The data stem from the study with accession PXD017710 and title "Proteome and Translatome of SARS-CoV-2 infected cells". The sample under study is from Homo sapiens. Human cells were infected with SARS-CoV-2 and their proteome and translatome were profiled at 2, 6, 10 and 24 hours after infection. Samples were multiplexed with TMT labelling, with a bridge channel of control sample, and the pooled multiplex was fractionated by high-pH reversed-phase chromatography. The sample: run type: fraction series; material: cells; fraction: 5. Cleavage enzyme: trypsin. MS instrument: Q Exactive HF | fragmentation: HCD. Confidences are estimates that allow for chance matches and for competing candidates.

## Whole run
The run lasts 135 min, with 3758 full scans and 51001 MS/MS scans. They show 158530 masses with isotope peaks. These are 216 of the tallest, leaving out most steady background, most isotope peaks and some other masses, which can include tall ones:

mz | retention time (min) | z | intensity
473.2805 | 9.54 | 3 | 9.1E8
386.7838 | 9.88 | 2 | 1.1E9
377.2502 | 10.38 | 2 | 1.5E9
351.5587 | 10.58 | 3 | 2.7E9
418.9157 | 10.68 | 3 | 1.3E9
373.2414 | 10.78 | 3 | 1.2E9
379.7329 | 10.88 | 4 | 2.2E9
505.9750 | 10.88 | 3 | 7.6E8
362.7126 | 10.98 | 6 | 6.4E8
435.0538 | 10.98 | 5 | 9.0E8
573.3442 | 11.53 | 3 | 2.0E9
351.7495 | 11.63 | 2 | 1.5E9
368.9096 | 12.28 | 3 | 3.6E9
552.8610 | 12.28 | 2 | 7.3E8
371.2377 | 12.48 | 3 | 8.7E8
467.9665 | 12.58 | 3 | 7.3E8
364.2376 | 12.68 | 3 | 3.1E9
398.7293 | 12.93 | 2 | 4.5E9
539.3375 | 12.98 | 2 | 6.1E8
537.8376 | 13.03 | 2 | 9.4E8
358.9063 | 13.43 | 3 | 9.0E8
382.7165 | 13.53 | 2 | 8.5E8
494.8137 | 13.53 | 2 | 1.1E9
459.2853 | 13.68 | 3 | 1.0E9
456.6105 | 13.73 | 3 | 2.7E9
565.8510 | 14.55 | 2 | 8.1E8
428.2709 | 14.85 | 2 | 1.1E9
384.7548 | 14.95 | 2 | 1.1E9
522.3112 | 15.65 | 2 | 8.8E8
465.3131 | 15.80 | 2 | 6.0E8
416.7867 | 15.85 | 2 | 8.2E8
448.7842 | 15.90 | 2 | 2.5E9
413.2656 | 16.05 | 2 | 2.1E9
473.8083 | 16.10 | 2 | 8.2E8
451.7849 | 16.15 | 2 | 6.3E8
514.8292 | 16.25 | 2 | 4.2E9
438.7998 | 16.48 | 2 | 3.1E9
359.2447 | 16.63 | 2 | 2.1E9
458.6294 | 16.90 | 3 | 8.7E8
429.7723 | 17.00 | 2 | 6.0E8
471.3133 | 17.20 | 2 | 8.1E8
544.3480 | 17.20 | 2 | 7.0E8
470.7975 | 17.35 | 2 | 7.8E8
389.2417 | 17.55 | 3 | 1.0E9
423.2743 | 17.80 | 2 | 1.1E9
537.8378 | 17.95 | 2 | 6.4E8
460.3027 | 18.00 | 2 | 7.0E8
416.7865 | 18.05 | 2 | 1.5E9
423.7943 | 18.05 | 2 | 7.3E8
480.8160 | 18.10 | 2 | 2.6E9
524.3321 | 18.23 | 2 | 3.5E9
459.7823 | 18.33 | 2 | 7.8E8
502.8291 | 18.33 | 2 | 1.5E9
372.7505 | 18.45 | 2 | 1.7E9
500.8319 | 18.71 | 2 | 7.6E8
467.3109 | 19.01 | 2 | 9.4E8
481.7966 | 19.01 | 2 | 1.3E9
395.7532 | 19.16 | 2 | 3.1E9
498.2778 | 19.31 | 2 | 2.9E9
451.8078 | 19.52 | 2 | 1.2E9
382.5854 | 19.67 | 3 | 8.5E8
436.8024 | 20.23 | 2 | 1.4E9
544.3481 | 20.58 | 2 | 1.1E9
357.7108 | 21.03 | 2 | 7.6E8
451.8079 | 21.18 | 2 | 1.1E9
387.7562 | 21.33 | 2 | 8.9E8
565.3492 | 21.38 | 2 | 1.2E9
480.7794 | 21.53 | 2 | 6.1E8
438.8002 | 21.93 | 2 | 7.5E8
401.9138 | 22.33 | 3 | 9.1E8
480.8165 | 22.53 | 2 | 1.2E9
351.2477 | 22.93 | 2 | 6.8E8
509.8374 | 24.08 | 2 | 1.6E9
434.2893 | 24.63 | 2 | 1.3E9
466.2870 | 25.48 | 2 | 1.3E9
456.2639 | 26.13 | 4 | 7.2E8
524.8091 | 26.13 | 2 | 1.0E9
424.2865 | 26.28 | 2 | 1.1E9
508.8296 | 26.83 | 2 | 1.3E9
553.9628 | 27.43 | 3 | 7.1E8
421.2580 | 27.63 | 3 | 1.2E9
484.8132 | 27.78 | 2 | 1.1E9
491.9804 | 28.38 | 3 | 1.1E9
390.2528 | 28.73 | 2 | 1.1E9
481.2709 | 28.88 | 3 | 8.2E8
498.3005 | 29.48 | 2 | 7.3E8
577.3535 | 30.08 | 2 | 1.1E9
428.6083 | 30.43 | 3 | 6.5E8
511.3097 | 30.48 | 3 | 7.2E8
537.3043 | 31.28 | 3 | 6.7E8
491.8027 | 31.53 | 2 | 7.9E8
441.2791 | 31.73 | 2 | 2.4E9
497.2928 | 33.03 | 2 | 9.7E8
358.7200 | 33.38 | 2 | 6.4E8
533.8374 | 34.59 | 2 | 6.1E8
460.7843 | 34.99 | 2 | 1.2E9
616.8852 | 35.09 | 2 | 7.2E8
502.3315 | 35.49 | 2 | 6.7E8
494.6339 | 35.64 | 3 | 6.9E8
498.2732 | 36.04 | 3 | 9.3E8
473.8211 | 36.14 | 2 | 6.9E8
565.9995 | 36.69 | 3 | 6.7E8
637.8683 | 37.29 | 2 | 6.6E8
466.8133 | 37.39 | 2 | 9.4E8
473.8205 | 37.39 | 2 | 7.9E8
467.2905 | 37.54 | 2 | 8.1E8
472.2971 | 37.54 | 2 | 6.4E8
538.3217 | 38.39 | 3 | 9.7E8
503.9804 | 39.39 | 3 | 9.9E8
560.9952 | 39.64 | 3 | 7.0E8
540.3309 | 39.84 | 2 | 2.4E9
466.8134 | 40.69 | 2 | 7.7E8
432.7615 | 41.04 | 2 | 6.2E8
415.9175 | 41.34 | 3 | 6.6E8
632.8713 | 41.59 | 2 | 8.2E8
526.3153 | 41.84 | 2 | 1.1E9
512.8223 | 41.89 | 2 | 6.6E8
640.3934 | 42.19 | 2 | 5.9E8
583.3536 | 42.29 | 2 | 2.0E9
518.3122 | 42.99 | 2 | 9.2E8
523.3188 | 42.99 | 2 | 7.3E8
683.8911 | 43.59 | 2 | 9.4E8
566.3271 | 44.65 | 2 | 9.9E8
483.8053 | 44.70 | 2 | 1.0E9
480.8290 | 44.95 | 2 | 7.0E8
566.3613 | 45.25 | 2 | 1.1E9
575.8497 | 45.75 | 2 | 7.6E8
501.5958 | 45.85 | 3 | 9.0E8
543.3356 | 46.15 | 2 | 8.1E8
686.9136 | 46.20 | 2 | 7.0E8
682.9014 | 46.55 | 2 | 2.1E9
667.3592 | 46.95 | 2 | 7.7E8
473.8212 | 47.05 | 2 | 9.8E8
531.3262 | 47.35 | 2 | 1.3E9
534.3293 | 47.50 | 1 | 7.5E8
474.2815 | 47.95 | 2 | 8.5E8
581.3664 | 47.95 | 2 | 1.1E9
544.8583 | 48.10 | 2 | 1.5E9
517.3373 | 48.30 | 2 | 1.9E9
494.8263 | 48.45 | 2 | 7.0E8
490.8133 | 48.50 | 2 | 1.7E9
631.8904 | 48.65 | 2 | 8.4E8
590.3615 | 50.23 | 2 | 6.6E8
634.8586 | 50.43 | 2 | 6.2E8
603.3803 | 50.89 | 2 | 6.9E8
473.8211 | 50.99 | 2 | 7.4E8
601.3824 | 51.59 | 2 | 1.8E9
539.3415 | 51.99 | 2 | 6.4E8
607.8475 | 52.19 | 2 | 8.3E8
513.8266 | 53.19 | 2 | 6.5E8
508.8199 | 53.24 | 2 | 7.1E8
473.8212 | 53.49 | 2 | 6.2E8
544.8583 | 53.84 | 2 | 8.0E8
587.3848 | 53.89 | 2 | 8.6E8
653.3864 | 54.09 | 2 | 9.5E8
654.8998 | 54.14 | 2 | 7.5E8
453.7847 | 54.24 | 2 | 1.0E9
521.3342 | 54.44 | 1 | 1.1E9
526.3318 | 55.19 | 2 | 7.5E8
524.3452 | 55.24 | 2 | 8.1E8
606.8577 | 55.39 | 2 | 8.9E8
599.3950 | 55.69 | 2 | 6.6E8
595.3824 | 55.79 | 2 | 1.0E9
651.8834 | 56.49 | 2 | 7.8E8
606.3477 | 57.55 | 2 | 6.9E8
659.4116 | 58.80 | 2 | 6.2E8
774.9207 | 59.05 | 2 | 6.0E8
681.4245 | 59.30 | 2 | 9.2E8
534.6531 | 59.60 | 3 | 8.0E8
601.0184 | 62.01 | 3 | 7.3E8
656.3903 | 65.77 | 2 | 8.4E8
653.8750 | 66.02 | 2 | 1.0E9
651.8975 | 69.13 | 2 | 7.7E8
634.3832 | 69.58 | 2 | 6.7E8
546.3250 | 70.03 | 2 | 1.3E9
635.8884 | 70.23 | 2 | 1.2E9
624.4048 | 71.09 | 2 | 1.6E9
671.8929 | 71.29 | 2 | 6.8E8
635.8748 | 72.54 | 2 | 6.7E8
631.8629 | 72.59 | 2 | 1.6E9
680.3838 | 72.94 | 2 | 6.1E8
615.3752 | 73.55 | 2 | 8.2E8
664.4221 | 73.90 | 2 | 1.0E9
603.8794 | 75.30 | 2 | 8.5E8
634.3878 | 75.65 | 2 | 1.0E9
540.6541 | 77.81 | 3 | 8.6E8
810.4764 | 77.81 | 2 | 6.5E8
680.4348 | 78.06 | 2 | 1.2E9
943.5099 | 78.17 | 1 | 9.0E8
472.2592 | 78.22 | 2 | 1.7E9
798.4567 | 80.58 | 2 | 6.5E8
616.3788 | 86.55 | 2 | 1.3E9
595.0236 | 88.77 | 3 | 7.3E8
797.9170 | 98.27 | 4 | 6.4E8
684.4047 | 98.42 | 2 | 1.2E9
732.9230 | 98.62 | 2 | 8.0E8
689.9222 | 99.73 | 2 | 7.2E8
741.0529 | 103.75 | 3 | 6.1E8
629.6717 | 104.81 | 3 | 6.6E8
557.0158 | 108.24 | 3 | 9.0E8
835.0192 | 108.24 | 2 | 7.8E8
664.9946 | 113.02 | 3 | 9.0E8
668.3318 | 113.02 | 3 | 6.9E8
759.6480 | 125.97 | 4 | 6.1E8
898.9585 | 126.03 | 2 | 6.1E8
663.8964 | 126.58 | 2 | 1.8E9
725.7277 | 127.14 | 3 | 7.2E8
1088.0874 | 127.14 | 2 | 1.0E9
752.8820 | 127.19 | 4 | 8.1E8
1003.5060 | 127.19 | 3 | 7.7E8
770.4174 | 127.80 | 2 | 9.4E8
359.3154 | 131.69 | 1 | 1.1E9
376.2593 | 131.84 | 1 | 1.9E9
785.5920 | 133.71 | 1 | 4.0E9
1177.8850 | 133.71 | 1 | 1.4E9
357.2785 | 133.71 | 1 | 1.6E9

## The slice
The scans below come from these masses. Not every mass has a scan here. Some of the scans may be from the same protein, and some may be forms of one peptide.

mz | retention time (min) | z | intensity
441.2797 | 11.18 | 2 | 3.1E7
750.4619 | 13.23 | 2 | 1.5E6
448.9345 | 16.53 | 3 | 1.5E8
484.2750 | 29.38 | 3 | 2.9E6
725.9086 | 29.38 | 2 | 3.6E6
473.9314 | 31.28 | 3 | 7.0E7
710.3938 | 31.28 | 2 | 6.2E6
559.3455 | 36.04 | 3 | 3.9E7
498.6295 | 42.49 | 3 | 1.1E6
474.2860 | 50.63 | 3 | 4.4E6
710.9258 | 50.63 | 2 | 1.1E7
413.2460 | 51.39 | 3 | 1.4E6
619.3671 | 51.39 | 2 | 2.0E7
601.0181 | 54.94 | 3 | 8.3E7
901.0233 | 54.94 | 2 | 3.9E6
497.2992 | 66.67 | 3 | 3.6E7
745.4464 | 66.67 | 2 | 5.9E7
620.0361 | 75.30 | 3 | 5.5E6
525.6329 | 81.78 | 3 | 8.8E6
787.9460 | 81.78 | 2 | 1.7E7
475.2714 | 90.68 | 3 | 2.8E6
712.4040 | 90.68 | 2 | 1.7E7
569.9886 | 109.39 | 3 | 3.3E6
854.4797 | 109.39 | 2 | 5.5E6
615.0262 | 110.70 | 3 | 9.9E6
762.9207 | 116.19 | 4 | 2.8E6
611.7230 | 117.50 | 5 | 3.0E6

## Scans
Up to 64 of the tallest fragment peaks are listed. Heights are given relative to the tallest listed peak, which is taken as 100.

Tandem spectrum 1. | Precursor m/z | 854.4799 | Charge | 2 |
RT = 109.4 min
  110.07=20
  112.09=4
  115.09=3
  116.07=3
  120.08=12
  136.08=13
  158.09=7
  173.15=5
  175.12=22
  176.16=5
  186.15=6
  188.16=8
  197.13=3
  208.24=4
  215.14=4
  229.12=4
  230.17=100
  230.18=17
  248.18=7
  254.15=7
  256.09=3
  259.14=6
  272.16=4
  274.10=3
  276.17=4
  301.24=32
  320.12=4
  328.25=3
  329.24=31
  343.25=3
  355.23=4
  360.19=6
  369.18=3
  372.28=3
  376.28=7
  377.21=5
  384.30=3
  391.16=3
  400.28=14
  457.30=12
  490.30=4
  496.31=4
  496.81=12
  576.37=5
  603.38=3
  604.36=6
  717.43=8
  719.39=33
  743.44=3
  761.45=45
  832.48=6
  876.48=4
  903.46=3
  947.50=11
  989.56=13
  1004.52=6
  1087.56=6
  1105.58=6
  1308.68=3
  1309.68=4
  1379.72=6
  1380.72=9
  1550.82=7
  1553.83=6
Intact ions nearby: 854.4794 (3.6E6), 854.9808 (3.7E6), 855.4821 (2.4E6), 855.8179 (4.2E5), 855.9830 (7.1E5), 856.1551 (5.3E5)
Interpreted peaks:
175.12	y1 +R
276.17	y2 +T
377.21	y3 +T
490.30	y4 +I
603.38	y5 +L
761.45	y7 +GT
876.48	y8 +D
989.56	y9 +L
1308.68	y12 +GFD
1379.72	y13 +A
329.24	b1 +[+229.1629]-V
400.28	b2 +A
457.30	b3 +G
604.36	b4 +F
719.39	b5 +D
832.48	b6 +L
947.50	b7 +D
1004.52	b8 +G
1105.58	b9 +T
158.09	y1-NH3
259.14	y2-NH3
360.19	y3-NH3
743.44	y7-H2O
1087.56	b9-H2O
301.24	a1
372.28	a2
576.37	a4
197.13	int. TL-H2O
215.14	int. TL
229.12	int. DL
254.15	int. GTL-H2O
256.09	int. DGT-H2O
272.16	int. GTL
274.10	int. DGT
320.12	int. GFD
391.16	int. AGFD
112.09	immonium R-NH3
120.08	immonium F
230.17	cleaved tag
1309.68	y12 M+1
1380.72	y13 M+1
Peptide matches:
* [+229.1629]-VAGFDLDGTLITTR, probability 99%
Protein: Bifunctional polynucleotide phosphatase/kinase (PNKP, Q96T60)

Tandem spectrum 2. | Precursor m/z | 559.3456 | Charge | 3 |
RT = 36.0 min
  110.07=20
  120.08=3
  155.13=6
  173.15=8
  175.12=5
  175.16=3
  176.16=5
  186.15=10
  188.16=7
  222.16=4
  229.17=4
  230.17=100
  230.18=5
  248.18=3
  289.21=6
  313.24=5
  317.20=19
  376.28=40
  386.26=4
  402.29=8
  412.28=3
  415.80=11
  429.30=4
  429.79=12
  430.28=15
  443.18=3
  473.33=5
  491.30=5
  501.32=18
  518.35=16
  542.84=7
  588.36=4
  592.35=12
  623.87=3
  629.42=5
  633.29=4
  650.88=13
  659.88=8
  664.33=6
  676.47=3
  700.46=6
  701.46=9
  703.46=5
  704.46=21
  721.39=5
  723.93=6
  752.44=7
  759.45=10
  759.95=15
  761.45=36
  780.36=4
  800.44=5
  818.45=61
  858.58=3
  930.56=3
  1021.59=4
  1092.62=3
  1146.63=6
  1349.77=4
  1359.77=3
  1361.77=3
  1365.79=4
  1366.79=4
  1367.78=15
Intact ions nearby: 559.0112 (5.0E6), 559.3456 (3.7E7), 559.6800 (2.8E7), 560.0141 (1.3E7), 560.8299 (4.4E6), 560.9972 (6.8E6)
Interpreted peaks:
376.28	y1 +K[+229.1629]
491.30	y2 +D
592.35	y3 +T
721.39	y4 +E
818.45	y5 +P
588.36	y6²⁺ +K[+229.1629]
623.87	y7²⁺ +A
317.20	b1 +[+229.1629]-S
430.28	b2 +L
501.32	b3 +A
858.58	b4 +K[+229.1629]
429.79	b4²⁺
542.84	b6²⁺ +PE
650.88	b8²⁺ +TD
800.44	y5-H2O
412.28	b2-H2O
289.21	a1
402.29	a2
473.33	a3
443.18	int. PETD
230.17	cleaved tag
Peptide matches:
* [+229.1629]-SLAK[+229.1629]PETDK[+229.1629], probability 99%
Protein: Nuclear autoantigenic sperm protein (NASP, P49321)

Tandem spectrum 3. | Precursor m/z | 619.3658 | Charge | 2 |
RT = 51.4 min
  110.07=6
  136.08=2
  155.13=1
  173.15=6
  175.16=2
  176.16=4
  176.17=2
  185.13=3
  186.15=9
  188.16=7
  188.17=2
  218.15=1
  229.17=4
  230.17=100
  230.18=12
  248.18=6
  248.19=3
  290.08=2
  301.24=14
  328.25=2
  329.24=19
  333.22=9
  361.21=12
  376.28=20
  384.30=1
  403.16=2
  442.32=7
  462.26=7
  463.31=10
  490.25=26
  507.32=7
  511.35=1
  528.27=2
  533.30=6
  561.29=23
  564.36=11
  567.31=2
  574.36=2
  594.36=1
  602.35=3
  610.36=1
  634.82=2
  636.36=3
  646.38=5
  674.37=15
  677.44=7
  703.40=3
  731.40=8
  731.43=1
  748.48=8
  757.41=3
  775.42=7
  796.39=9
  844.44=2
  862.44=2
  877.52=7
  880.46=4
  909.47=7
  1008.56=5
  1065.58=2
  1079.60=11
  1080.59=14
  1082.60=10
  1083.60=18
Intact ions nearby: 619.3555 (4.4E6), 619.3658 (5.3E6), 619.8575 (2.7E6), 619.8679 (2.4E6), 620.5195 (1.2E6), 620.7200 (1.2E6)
Interpreted peaks:
376.28	y1 +K[+229.1629]
463.31	y2 +S
564.36	y3 +T
677.44	y4 +L
748.48	y5 +A
877.52	y6 +E
361.21	b1 +[+229.1629]-M
490.25	b2 +E
561.29	b3 +A
674.37	b4 +L
775.42	b5 +T
757.41	b5-H2O
844.44	b6-H2O
333.22	a1
462.26	a2
533.30	a3
646.38	a4
610.36	parent-H2O²⁺
230.17	cleaved tag
Peptide matches:
* [+229.1629]-MEALTSK[+229.1629], probability 99%
Protein: Prolyl 4-hydroxylase subunit alpha-2 (P4HA2, O15460)

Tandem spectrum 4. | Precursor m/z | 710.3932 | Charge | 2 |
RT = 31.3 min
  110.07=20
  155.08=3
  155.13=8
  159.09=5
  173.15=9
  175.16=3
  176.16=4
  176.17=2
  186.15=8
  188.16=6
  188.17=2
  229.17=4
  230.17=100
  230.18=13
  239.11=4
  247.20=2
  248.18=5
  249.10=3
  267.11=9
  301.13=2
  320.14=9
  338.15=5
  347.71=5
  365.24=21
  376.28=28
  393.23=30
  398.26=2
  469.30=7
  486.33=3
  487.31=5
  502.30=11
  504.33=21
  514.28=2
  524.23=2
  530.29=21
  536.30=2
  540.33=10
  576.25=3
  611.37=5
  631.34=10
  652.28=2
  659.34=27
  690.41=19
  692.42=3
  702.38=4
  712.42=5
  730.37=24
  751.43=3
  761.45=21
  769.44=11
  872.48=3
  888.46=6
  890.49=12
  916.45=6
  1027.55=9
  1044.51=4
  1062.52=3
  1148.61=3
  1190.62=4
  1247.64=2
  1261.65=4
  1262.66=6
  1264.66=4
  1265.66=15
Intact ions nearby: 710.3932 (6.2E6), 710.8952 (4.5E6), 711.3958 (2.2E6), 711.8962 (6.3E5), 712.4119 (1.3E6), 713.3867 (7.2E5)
Interpreted peaks:
376.28	y1 +K[+229.1629]
504.33	y2 +Q
690.41	y3 +W
761.45	y4 +A
890.49	y5 +E
1027.55	y6 +H
514.28	y6²⁺
393.23	b1 +[+229.1629]-Y
530.29	b2 +H
659.34	b3 +E
730.37	b4 +A
916.45	b5 +W
1044.51	b6 +Q
486.33	y2-H2O
487.31	y2-NH3
872.48	y5-H2O
365.24	a1
502.30	a2
631.34	a3
702.38	a4
888.46	a5
239.11	int. HE-CO
249.10	int. HE-H2O
267.11	int. HE
320.14	int. HEA-H2O
338.15	int. HEA
524.23	int. HEAW
110.07	immonium H
159.09	immonium W
230.17	cleaved tag
Peptide matches:
* [+229.1629]-YHEAWQK[+229.1629], probability 99%
Protein: CTP synthase 1 (CTPS1, P17812)

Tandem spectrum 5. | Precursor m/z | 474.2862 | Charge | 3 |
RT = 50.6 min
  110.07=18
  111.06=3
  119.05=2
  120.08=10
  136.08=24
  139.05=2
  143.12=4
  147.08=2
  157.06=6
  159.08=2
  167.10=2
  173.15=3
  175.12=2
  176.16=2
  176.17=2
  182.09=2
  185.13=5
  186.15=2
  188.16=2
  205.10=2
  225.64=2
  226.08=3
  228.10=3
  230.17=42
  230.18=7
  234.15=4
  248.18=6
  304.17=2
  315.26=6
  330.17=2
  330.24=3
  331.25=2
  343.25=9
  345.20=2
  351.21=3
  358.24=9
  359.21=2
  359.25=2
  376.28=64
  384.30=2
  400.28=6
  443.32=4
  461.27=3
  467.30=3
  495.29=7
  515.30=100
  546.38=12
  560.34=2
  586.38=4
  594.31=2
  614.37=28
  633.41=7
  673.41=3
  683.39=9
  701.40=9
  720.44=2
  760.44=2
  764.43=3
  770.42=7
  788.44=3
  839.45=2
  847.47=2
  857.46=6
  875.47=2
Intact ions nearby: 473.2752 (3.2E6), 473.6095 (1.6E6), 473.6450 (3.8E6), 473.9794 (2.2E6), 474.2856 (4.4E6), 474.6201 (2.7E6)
Interpreted peaks:
376.28	y1 +K[+229.1629]
546.38	y3 +AV
633.41	y4 +S
720.44	y5 +S
343.25	b1 +[+229.1629]-I
400.28	b2 +G
515.30	b3 +D
614.37	b4 +V
701.40	b5 +S
788.44	b6 +S
875.47	b7 +S
359.25	y1-NH3
683.39	b5-H2O
770.42	b6-H2O
857.46	b7-H2O
315.26	a1
586.38	a4
673.41	a5
760.44	a6
847.47	a7
159.08	int. SA
230.17	cleaved tag
Peptide matches:
* [+229.1629]-IGDVSSSAVK[+229.1629], probability 99%
Protein: YTH domain-containing family protein 1 (YTHDF1, Q9BYJ9)

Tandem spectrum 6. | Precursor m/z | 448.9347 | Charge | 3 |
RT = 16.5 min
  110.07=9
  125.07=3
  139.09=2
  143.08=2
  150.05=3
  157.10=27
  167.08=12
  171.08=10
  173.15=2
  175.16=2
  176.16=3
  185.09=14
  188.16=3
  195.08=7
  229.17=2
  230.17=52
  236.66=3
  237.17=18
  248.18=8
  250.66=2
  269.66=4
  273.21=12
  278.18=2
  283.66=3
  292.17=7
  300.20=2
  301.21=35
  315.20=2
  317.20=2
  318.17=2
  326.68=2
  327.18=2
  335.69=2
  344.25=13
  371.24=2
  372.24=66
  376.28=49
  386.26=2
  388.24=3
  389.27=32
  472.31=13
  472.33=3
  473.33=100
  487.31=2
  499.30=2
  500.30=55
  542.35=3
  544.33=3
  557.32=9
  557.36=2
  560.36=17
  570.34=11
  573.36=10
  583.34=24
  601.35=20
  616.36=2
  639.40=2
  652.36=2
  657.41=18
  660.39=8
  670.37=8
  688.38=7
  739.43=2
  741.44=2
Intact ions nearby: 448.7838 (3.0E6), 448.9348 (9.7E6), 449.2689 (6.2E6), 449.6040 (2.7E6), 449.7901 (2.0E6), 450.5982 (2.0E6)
Interpreted peaks: none made
Peptide matches: no reliable match

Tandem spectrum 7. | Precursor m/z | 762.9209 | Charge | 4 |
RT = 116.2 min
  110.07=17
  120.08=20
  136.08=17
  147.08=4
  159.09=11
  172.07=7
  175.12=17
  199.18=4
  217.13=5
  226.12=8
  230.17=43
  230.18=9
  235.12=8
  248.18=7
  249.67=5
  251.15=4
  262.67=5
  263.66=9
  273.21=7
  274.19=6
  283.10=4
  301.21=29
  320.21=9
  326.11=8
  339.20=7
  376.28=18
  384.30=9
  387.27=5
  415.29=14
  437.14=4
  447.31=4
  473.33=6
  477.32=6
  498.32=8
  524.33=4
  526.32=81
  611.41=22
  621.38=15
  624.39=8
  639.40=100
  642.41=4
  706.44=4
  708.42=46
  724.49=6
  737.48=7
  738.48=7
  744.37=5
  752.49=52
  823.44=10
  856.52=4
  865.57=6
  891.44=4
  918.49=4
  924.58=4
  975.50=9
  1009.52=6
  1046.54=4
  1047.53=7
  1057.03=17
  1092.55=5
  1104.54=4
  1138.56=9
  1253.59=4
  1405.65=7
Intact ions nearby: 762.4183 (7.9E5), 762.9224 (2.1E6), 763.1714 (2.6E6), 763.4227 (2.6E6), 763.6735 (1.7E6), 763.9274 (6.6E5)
Interpreted peaks:
175.12	y1 +R
274.19	y2 +V
387.27	y3 +I
524.33	y4 +H
262.67	y4²⁺
621.38	y5 +P
708.42	y6 +S
823.44	y7 +D
1009.52	y8 +W
1138.56	y9 +E
1253.59	y10 +D
1057.03	y15²⁺
1092.55	y16²⁺ +A
301.21	b1 +[+229.1629]-A
526.32	b3 +PQ
639.40	b4 +L
752.49	b5 +L
865.57	b6 +I
273.21	a1
498.32	a3
611.41	a4
724.49	a5
226.12	int. PQ
235.12	int. PH
251.15	int. HI
339.20	int. PQL
975.50	int. PFK[+229.1629]EED
110.07	immonium H
120.08	immonium F
159.09	immonium W
230.17	cleaved tag
Peptide matches:
* [+229.1629]-APQLLIAPFK[+229.1629]EEDEWDSPHIVR, probability 99%
Protein: Prolyl 4-hydroxylase subunit alpha-2 (P4HA2, O15460)

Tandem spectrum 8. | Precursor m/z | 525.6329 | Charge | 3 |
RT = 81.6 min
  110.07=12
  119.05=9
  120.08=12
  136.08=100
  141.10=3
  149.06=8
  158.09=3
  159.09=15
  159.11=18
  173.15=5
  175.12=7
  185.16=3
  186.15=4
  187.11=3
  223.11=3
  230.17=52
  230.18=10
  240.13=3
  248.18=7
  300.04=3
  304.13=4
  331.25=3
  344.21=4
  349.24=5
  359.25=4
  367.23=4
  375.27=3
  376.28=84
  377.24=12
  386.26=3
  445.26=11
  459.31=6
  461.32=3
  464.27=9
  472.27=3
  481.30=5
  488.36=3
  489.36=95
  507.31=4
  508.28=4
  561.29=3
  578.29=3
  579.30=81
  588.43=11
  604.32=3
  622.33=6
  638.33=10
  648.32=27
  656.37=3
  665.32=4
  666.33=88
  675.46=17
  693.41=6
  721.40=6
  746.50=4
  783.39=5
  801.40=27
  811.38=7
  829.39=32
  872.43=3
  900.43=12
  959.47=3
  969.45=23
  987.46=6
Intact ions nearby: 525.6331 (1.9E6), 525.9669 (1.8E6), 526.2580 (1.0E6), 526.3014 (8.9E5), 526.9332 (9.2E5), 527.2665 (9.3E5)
Interpreted peaks:
376.28	y1 +K[+229.1629]
489.36	y2 +I
588.43	y3 +V
675.46	y4 +S
746.50	y5 +A
377.24	b1 +[+229.1629]-F
464.27	b2 +S
579.30	b3 +D
666.33	b4 +S
829.39	b5 +Y
900.43	b6 +A
987.46	b7 +S
359.25	y1-NH3
561.29	b3-H2O
648.32	b4-H2O
811.38	b5-H2O
969.45	b7-H2O
349.24	a1
638.33	a4
801.40	a5
872.43	a6
959.47	a7
159.11	int. SV-CO
187.11	int. SV
120.08	immonium F
136.08	immonium Y
230.17	cleaved tag
Peptide matches:
* [+229.1629]-FSDSYASVIK[+229.1629], probability 99%
Protein: CTP synthase 1 (CTPS1, P17812)

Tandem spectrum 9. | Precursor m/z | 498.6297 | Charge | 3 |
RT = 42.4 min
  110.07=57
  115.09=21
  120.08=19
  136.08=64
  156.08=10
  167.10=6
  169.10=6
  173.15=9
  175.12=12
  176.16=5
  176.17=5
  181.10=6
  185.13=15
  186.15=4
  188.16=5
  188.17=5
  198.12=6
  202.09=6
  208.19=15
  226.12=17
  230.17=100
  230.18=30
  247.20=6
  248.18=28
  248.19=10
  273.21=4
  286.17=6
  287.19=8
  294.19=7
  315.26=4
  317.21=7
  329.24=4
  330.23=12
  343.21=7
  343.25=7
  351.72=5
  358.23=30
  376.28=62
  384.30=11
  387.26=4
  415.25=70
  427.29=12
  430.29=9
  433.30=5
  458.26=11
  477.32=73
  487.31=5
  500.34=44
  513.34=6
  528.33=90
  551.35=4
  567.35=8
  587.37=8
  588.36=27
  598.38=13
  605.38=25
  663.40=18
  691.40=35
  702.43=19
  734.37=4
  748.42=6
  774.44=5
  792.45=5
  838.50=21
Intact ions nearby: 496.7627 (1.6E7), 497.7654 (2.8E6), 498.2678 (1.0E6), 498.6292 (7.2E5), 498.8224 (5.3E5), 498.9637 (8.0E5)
Interpreted peaks:
376.28	y1 +K[+229.1629]
477.32	y2 +T
605.38	y3 +Q
702.43	y4 +P
351.72	y4²⁺
358.23	b1 +[+229.1629]-Q
415.25	b2 +G
528.33	b3 +L
691.40	b4 +Y
792.45	b5 +T
587.37	y3-H2O
588.36	y3-NH3
294.19	y3-H2O²⁺
343.21	y4-NH3²⁺
774.44	b5-H2O
330.23	a1
387.26	a2
500.34	a3
663.40	a4
198.12	int. PQ-CO
226.12	int. PQ
136.08	immonium Y
230.17	cleaved tag
Peptide matches:
* [+229.1629]-QGLYTPQTK[+229.1629], probability 99%
Protein: Kinetochore protein NDC80 homolog (NDC80, O14777)

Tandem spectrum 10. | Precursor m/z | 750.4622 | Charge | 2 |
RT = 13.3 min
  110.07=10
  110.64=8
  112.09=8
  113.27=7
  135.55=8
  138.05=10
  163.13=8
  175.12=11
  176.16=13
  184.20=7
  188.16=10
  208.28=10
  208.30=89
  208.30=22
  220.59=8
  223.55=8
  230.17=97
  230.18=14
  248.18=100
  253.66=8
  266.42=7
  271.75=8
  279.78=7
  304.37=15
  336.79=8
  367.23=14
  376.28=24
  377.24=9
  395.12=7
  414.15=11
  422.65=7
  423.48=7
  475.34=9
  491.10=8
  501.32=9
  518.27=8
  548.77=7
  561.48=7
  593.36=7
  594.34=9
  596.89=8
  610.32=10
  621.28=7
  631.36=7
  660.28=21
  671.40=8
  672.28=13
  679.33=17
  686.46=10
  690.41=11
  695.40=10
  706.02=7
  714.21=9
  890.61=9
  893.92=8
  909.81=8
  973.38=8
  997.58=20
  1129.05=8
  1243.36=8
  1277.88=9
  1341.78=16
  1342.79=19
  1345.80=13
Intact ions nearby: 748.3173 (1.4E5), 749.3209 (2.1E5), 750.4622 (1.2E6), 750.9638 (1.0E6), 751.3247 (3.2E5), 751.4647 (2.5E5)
Interpreted peaks: none made
Peptide matches: no peptide assigned

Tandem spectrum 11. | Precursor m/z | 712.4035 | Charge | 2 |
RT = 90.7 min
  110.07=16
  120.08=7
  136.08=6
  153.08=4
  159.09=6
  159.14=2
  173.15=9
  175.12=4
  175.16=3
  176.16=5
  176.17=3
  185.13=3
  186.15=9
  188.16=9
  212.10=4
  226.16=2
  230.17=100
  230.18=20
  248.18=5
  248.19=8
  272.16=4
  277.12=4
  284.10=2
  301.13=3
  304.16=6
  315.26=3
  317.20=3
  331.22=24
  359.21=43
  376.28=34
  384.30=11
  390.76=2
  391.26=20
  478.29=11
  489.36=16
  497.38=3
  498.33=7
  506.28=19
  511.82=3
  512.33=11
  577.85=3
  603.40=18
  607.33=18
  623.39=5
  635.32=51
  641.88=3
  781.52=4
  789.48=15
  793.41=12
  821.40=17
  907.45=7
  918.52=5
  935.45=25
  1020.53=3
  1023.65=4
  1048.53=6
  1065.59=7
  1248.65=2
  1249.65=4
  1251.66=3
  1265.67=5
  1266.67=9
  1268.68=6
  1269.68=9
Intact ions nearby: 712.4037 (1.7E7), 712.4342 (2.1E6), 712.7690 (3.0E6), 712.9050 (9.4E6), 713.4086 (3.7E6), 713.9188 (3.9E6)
Interpreted peaks:
376.28	y1 +K[+229.1629]
489.36	y2 +L
603.40	y3 +N
789.48	y4 +W
918.52	y5 +E
1065.59	y6 +F
359.21	b1 +[+229.1629]-E
506.28	b2 +F
635.32	b3 +E
821.40	b4 +W
935.45	b5 +N
1048.53	b6 +L
331.22	a1
478.29	a2
607.33	a3
793.41	a4
907.45	a5
1020.53	a6
277.12	int. FE
301.13	int. WN
120.08	immonium F
159.09	immonium W
230.17	cleaved tag
Peptide matches:
* [+229.1629]-EFEWNLK[+229.1629], probability 99%
Protein: YTH domain-containing family protein 1 (YTHDF1, Q9BYJ9)

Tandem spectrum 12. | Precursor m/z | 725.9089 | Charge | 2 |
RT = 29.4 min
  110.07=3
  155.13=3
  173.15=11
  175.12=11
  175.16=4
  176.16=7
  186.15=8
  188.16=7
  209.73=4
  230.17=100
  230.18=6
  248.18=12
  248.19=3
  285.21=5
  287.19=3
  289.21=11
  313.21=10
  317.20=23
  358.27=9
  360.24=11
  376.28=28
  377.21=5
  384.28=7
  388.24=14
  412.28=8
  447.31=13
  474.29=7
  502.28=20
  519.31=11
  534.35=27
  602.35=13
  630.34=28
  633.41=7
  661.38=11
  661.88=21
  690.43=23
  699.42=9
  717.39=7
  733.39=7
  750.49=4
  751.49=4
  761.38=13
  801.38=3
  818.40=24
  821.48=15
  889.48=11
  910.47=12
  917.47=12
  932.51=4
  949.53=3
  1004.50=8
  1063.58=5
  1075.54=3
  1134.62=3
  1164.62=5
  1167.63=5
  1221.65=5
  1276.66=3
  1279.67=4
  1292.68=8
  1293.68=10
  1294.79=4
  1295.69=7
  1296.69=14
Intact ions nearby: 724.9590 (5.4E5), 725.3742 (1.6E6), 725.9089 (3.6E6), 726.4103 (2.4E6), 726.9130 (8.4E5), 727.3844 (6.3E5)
Interpreted peaks:
376.28	y1 +K[+229.1629]
447.31	y2 +A
534.35	y3 +S
633.41	y4 +V
690.43	y5 +G
821.48	y6 +M
949.53	y7 +Q
1063.58	y8 +N
1134.62	y9 +A
317.20	b1 +[+229.1629]-S
388.24	b2 +A
502.28	b3 +N
630.34	b4 +Q
761.38	b5 +M
818.40	b6 +G
917.47	b7 +V
1004.50	b8 +S
1075.54	b9 +A
358.27	y1-H2O
932.51	y7-NH3
801.38	b6-NH3
289.21	a1
360.24	a2
474.29	a3
602.35	a4
733.39	a5
889.48	a7
717.39	parent-NH3²⁺
230.17	cleaved tag
Peptide matches:
* [+229.1629]-SANQMGVSAK[+229.1629], probability 99%
Protein: Mediator of RNA polymerase II transcription subunit 27 (MED27, Q6P2C8)

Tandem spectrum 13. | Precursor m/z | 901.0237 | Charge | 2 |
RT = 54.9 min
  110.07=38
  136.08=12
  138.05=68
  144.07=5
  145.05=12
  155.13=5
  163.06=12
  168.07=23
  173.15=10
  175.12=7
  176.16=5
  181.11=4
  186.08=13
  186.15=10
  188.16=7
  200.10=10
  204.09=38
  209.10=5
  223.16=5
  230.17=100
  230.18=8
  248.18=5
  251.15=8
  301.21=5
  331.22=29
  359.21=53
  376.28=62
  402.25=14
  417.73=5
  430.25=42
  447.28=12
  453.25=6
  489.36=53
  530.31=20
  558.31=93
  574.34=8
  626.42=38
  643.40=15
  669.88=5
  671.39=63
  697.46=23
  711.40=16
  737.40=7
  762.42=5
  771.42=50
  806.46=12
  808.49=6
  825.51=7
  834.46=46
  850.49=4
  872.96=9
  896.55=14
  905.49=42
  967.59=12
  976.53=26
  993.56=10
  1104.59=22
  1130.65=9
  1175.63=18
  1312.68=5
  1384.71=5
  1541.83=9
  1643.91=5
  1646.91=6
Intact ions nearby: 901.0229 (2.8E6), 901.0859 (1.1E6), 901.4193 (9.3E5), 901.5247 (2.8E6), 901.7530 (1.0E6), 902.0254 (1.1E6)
Interpreted peaks:
376.28	y1 +K[+229.1629]
489.36	y2 +L
626.42	y3 +H
697.46	y4 +A
825.51	y5 +Q
896.55	y6 +A
967.59	y7 +A
1130.65	y8 +Y
359.21	b1 +[+229.1629]-E
430.25	b2 +A
558.31	b3 +Q
671.39	b4 +L
834.46	b5 +Y
905.49	b6 +A
976.53	b7 +A
1104.59	b8 +Q
1175.63	b9 +A
1312.68	b10 +H
808.49	y5-NH3
331.22	a1
402.25	a2
530.31	a3
643.40	a4
806.46	a5
181.11	int. AH-CO
200.10	int. AQ
209.10	int. AH
223.16	int. HL-CO
251.15	int. HL
110.07	immonium H
136.08	immonium Y
230.17	cleaved tag
Peptide matches:
* [+229.1629]-EAQLYAAQAHLK[+229.1629], probability 99%
Protein: Nuclear autoantigenic sperm protein (NASP, P49321)

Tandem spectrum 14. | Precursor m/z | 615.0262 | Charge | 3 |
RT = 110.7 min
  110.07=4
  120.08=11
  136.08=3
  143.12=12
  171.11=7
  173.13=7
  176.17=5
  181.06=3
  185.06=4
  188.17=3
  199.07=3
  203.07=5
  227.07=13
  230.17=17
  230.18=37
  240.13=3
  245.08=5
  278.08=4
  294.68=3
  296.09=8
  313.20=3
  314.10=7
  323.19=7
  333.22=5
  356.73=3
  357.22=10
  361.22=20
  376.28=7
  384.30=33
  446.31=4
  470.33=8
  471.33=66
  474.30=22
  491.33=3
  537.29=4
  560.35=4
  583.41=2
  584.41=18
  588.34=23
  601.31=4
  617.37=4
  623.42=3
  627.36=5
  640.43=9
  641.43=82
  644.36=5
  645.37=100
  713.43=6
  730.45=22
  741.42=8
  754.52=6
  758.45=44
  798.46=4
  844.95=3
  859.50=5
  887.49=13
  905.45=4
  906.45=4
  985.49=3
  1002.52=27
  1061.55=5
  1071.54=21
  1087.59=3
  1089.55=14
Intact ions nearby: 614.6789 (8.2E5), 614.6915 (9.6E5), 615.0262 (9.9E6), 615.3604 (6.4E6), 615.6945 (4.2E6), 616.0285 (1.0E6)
Interpreted peaks: none made
Peptide matches: no peptide assigned

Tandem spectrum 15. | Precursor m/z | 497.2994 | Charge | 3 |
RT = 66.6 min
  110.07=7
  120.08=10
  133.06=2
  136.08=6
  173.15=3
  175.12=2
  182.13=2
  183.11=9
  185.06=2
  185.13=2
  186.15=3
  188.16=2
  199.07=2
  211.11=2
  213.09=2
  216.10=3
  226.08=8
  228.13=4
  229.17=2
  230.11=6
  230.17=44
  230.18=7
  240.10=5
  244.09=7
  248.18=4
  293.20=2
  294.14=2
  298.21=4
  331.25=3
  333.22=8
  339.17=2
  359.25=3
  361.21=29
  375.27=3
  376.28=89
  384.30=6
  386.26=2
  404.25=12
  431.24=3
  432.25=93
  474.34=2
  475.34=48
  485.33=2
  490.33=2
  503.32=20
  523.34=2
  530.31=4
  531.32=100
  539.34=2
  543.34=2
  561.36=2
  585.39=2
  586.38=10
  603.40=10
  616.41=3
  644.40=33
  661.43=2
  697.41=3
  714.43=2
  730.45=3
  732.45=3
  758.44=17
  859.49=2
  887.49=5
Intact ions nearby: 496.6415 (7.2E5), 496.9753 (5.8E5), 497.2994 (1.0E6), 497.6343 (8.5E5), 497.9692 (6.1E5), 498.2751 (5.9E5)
Interpreted peaks:
376.28	y1 +K[+229.1629]
475.34	y2 +V
603.40	y3 +Q
732.45	y4 +E
361.21	b1 +[+229.1629]-M
432.25	b2 +A
531.32	b3 +V
644.40	b4 +L
758.44	b5 +N
887.49	b6 +E
359.25	y1-NH3
585.39	y3-H2O
586.38	y3-NH3
714.43	y4-H2O
333.22	a1
404.25	a2
503.32	a3
616.41	a4
730.45	a5
859.49	a6
216.10	int. NE-CO
226.08	int. NE-H2O
228.13	int. LN
244.09	int. NE
230.17	cleaved tag
Peptide matches:
* [+229.1629]-MAVLNEQVK[+229.1629], probability 99%
Protein: Nuclear autoantigenic sperm protein (NASP, P49321)

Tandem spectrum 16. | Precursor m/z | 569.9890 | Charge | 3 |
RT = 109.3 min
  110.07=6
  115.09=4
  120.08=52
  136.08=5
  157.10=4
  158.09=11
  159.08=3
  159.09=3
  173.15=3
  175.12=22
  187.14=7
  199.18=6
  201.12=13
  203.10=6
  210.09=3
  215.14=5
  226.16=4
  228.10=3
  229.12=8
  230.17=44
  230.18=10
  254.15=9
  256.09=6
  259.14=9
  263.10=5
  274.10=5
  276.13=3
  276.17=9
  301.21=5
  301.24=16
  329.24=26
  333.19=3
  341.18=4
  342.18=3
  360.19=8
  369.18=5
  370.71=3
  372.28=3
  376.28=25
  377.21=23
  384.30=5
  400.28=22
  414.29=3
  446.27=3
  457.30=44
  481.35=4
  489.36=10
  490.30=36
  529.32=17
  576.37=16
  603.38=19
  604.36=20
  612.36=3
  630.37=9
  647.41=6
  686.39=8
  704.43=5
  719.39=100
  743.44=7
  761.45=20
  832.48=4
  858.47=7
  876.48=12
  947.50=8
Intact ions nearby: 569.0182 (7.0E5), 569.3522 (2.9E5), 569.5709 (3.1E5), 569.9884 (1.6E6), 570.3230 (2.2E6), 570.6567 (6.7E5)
Same neutral mass as scan 1, in a different charge state and at about the same time. The peaks in common include that scan's b7, y1, y2, y3, y4, y5, y7 and y8.
Interpreted peaks:
175.12	y1 +R
276.17	y2 +T
377.21	y3 +T
490.30	y4 +I
603.38	y5 +L
704.43	y6 +T
761.45	y7 +G
876.48	y8 +D
329.24	b1 +[+229.1629]-V
400.28	b2 +A
457.30	b3 +G
604.36	b4 +F
719.39	b5 +D
832.48	b6 +L
947.50	b7 +D
158.09	y1-NH3
259.14	y2-NH3
360.19	y3-NH3
743.44	y7-H2O
858.47	y8-H2O
301.24	a1
372.28	a2
576.37	a4
159.08	int. GT
187.14	int. TL-CO
201.12	int. DL-CO
203.10	int. TT
215.14	int. TL
229.12	int. DL
256.09	int. DGT-H2O
263.10	int. FD
274.10	int. DGT
276.13	int. AGF
120.08	immonium F
230.17	cleaved tag
Peptide matches:
* [+229.1629]-VAGFDLDGTLITTR, probability 99%
Protein: Bifunctional polynucleotide phosphatase/kinase (PNKP, Q96T60)

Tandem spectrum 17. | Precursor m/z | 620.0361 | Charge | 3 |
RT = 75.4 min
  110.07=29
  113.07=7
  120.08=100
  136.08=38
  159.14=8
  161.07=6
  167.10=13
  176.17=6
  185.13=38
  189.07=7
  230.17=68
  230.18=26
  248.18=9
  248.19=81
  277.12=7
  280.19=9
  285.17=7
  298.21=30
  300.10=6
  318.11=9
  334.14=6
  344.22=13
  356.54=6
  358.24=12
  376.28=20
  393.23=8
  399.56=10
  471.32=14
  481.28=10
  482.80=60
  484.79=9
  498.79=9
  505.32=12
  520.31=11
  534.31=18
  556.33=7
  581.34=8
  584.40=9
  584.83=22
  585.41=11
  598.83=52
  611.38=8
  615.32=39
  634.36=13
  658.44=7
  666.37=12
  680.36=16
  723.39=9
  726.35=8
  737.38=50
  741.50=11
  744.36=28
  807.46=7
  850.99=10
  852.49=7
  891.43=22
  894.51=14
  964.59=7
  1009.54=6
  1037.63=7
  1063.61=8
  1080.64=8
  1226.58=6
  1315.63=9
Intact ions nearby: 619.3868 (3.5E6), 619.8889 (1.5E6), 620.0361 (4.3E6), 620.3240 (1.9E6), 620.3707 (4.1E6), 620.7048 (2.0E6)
Interpreted peaks:
376.28	y1 +K[+229.1629]
505.32	y2 +E
634.36	y3 +E
894.51	y5 +FI
1009.54	y6 +D
393.23	b1 +[+229.1629]-Y
964.59	b4 +K[+229.1629]VD
482.80	b4²⁺
556.33	b5²⁺ +F
120.08	immonium F
136.08	immonium Y
230.17	cleaved tag
Peptide matches:
* [+229.1629]-YK[+229.1629]VDFIEEK[+229.1629], probability 99%
Protein: Large ribosomal subunit protein mL39 (MRPL39, Q9NYK5)

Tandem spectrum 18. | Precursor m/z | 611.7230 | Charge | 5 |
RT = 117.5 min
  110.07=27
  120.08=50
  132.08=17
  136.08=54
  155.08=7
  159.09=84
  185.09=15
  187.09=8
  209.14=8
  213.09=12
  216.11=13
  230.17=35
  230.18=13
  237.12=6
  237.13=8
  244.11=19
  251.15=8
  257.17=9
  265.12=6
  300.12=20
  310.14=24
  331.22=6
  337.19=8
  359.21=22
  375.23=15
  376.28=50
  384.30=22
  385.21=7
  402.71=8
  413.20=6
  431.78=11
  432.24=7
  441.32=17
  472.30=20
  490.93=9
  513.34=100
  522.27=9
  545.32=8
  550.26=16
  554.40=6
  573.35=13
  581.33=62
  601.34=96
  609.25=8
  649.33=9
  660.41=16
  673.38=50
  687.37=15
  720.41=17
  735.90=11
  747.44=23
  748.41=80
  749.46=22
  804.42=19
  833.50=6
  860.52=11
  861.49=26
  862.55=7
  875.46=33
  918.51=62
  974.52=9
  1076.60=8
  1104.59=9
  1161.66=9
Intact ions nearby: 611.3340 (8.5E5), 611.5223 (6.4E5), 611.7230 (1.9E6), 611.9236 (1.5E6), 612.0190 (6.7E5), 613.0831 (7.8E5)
Interpreted peaks:
376.28	y1 +K[+229.1629]
513.34	y2 +H
257.17	y2²⁺
749.46	y4 +HV
375.23	y4²⁺
862.55	y5 +I
431.78	y5²⁺
1161.66	y8 +PSD
581.33	y8²⁺
687.37	y10²⁺ +PD
735.90	y11²⁺ +P
490.93	y11³⁺
359.21	b1 +[+229.1629]-E
472.30	b2 +L
601.34	b3 +E
748.41	b4 +F
861.49	b5 +L
918.51	b6 +G
1104.59	b7 +W
331.22	a1
573.35	a3
720.41	a4
833.50	a5
1076.60	a7
155.08	int. GP
185.09	int. PS
209.14	int. HV-CO
213.09	int. PD
216.11	int. GW-CO
237.12	int. YT-CO
237.13	int. HV
244.11	int. GW
251.15	int. IH
265.12	int. YT
300.12	int. DPS
310.14	int. PPD
413.20	int. PSDI
550.26	int. PSDIH
609.25	int. PPDPSD
649.33	int. PSDIHV
110.07	immonium H
120.08	immonium F
136.08	immonium Y
159.09	immonium W
230.17	cleaved tag
Peptide matches:
* [+229.1629]-ELEFLGWYTTGGPPDPSDIHVHK[+229.1629] isolated at M+1, probability 99%
Protein: COP9 signalosome complex subunit 6 (COPS6, Q7L5N1)

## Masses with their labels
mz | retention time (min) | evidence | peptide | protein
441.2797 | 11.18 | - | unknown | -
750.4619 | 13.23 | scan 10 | unknown | -
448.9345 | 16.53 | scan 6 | unknown | -
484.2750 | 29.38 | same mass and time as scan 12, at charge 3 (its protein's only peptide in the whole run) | [+229.1629]-SANQMGVSAK[+229.1629] | MED27 (rests on one peptide)
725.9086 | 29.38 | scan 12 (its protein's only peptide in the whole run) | [+229.1629]-SANQMGVSAK[+229.1629] | MED27 (rests on one peptide)
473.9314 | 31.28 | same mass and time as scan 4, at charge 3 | [+229.1629]-YHEAWQK[+229.1629] | CTPS1
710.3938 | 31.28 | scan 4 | [+229.1629]-YHEAWQK[+229.1629] | CTPS1
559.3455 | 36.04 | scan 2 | [+229.1629]-SLAK[+229.1629]PETDK[+229.1629] | NASP
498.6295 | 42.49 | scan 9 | [+229.1629]-QGLYTPQTK[+229.1629] | NDC80
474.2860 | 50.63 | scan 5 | [+229.1629]-IGDVSSSAVK[+229.1629] | YTHDF1
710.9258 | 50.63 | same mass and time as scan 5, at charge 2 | [+229.1629]-IGDVSSSAVK[+229.1629] | YTHDF1
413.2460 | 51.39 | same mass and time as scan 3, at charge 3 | [+229.1629]-MEALTSK[+229.1629] | P4HA2
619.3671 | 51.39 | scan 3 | [+229.1629]-MEALTSK[+229.1629] | P4HA2
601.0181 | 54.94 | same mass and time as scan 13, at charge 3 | [+229.1629]-EAQLYAAQAHLK[+229.1629] | NASP
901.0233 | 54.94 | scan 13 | [+229.1629]-EAQLYAAQAHLK[+229.1629] | NASP
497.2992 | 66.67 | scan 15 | [+229.1629]-MAVLNEQVK[+229.1629] | NASP
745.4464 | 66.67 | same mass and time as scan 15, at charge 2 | [+229.1629]-MAVLNEQVK[+229.1629] | NASP
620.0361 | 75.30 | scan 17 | [+229.1629]-YK[+229.1629]VDFIEEK[+229.1629] | MRPL39
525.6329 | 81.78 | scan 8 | [+229.1629]-FSDSYASVIK[+229.1629] | CTPS1
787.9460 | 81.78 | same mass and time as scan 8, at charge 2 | [+229.1629]-FSDSYASVIK[+229.1629] | CTPS1
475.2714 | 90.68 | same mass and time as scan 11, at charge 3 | [+229.1629]-EFEWNLK[+229.1629] | YTHDF1
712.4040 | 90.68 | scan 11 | [+229.1629]-EFEWNLK[+229.1629] | YTHDF1
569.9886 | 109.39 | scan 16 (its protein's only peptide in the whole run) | [+229.1629]-VAGFDLDGTLITTR | PNKP (rests on one peptide)
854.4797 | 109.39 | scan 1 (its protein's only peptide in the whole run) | [+229.1629]-VAGFDLDGTLITTR | PNKP (rests on one peptide)
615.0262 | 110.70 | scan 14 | unknown | -
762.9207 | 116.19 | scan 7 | [+229.1629]-APQLLIAPFK[+229.1629]EEDEWDSPHIVR | P4HA2
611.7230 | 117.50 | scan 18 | [+229.1629]-ELEFLGWYTTGGPPDPSDIHVHK[+229.1629] isolated at M+1 | COPS6

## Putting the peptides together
- Scans 2, 13 and 15: 3 peptides of Nuclear autoantigenic sperm protein (NASP, P49321). These scans cover residues 164-172, 536-547 and 618-626 of its 788 residues.
- Scans 3 and 7: 2 peptides of Prolyl 4-hydroxylase subunit alpha-2 (P4HA2, O15460). These scans cover residues 65-71 and 319-340 of its 535 residues.
- Scans 4 and 8: 2 peptides of CTP synthase 1 (CTPS1, P17812). These scans cover residues 310-319 and 354-360 of its 591 residues.
- Scans 5 and 11: 2 peptides of YTH domain-containing family protein 1 (YTHDF1, Q9BYJ9). These scans cover residues 192-201 and 381-387 of its 559 residues.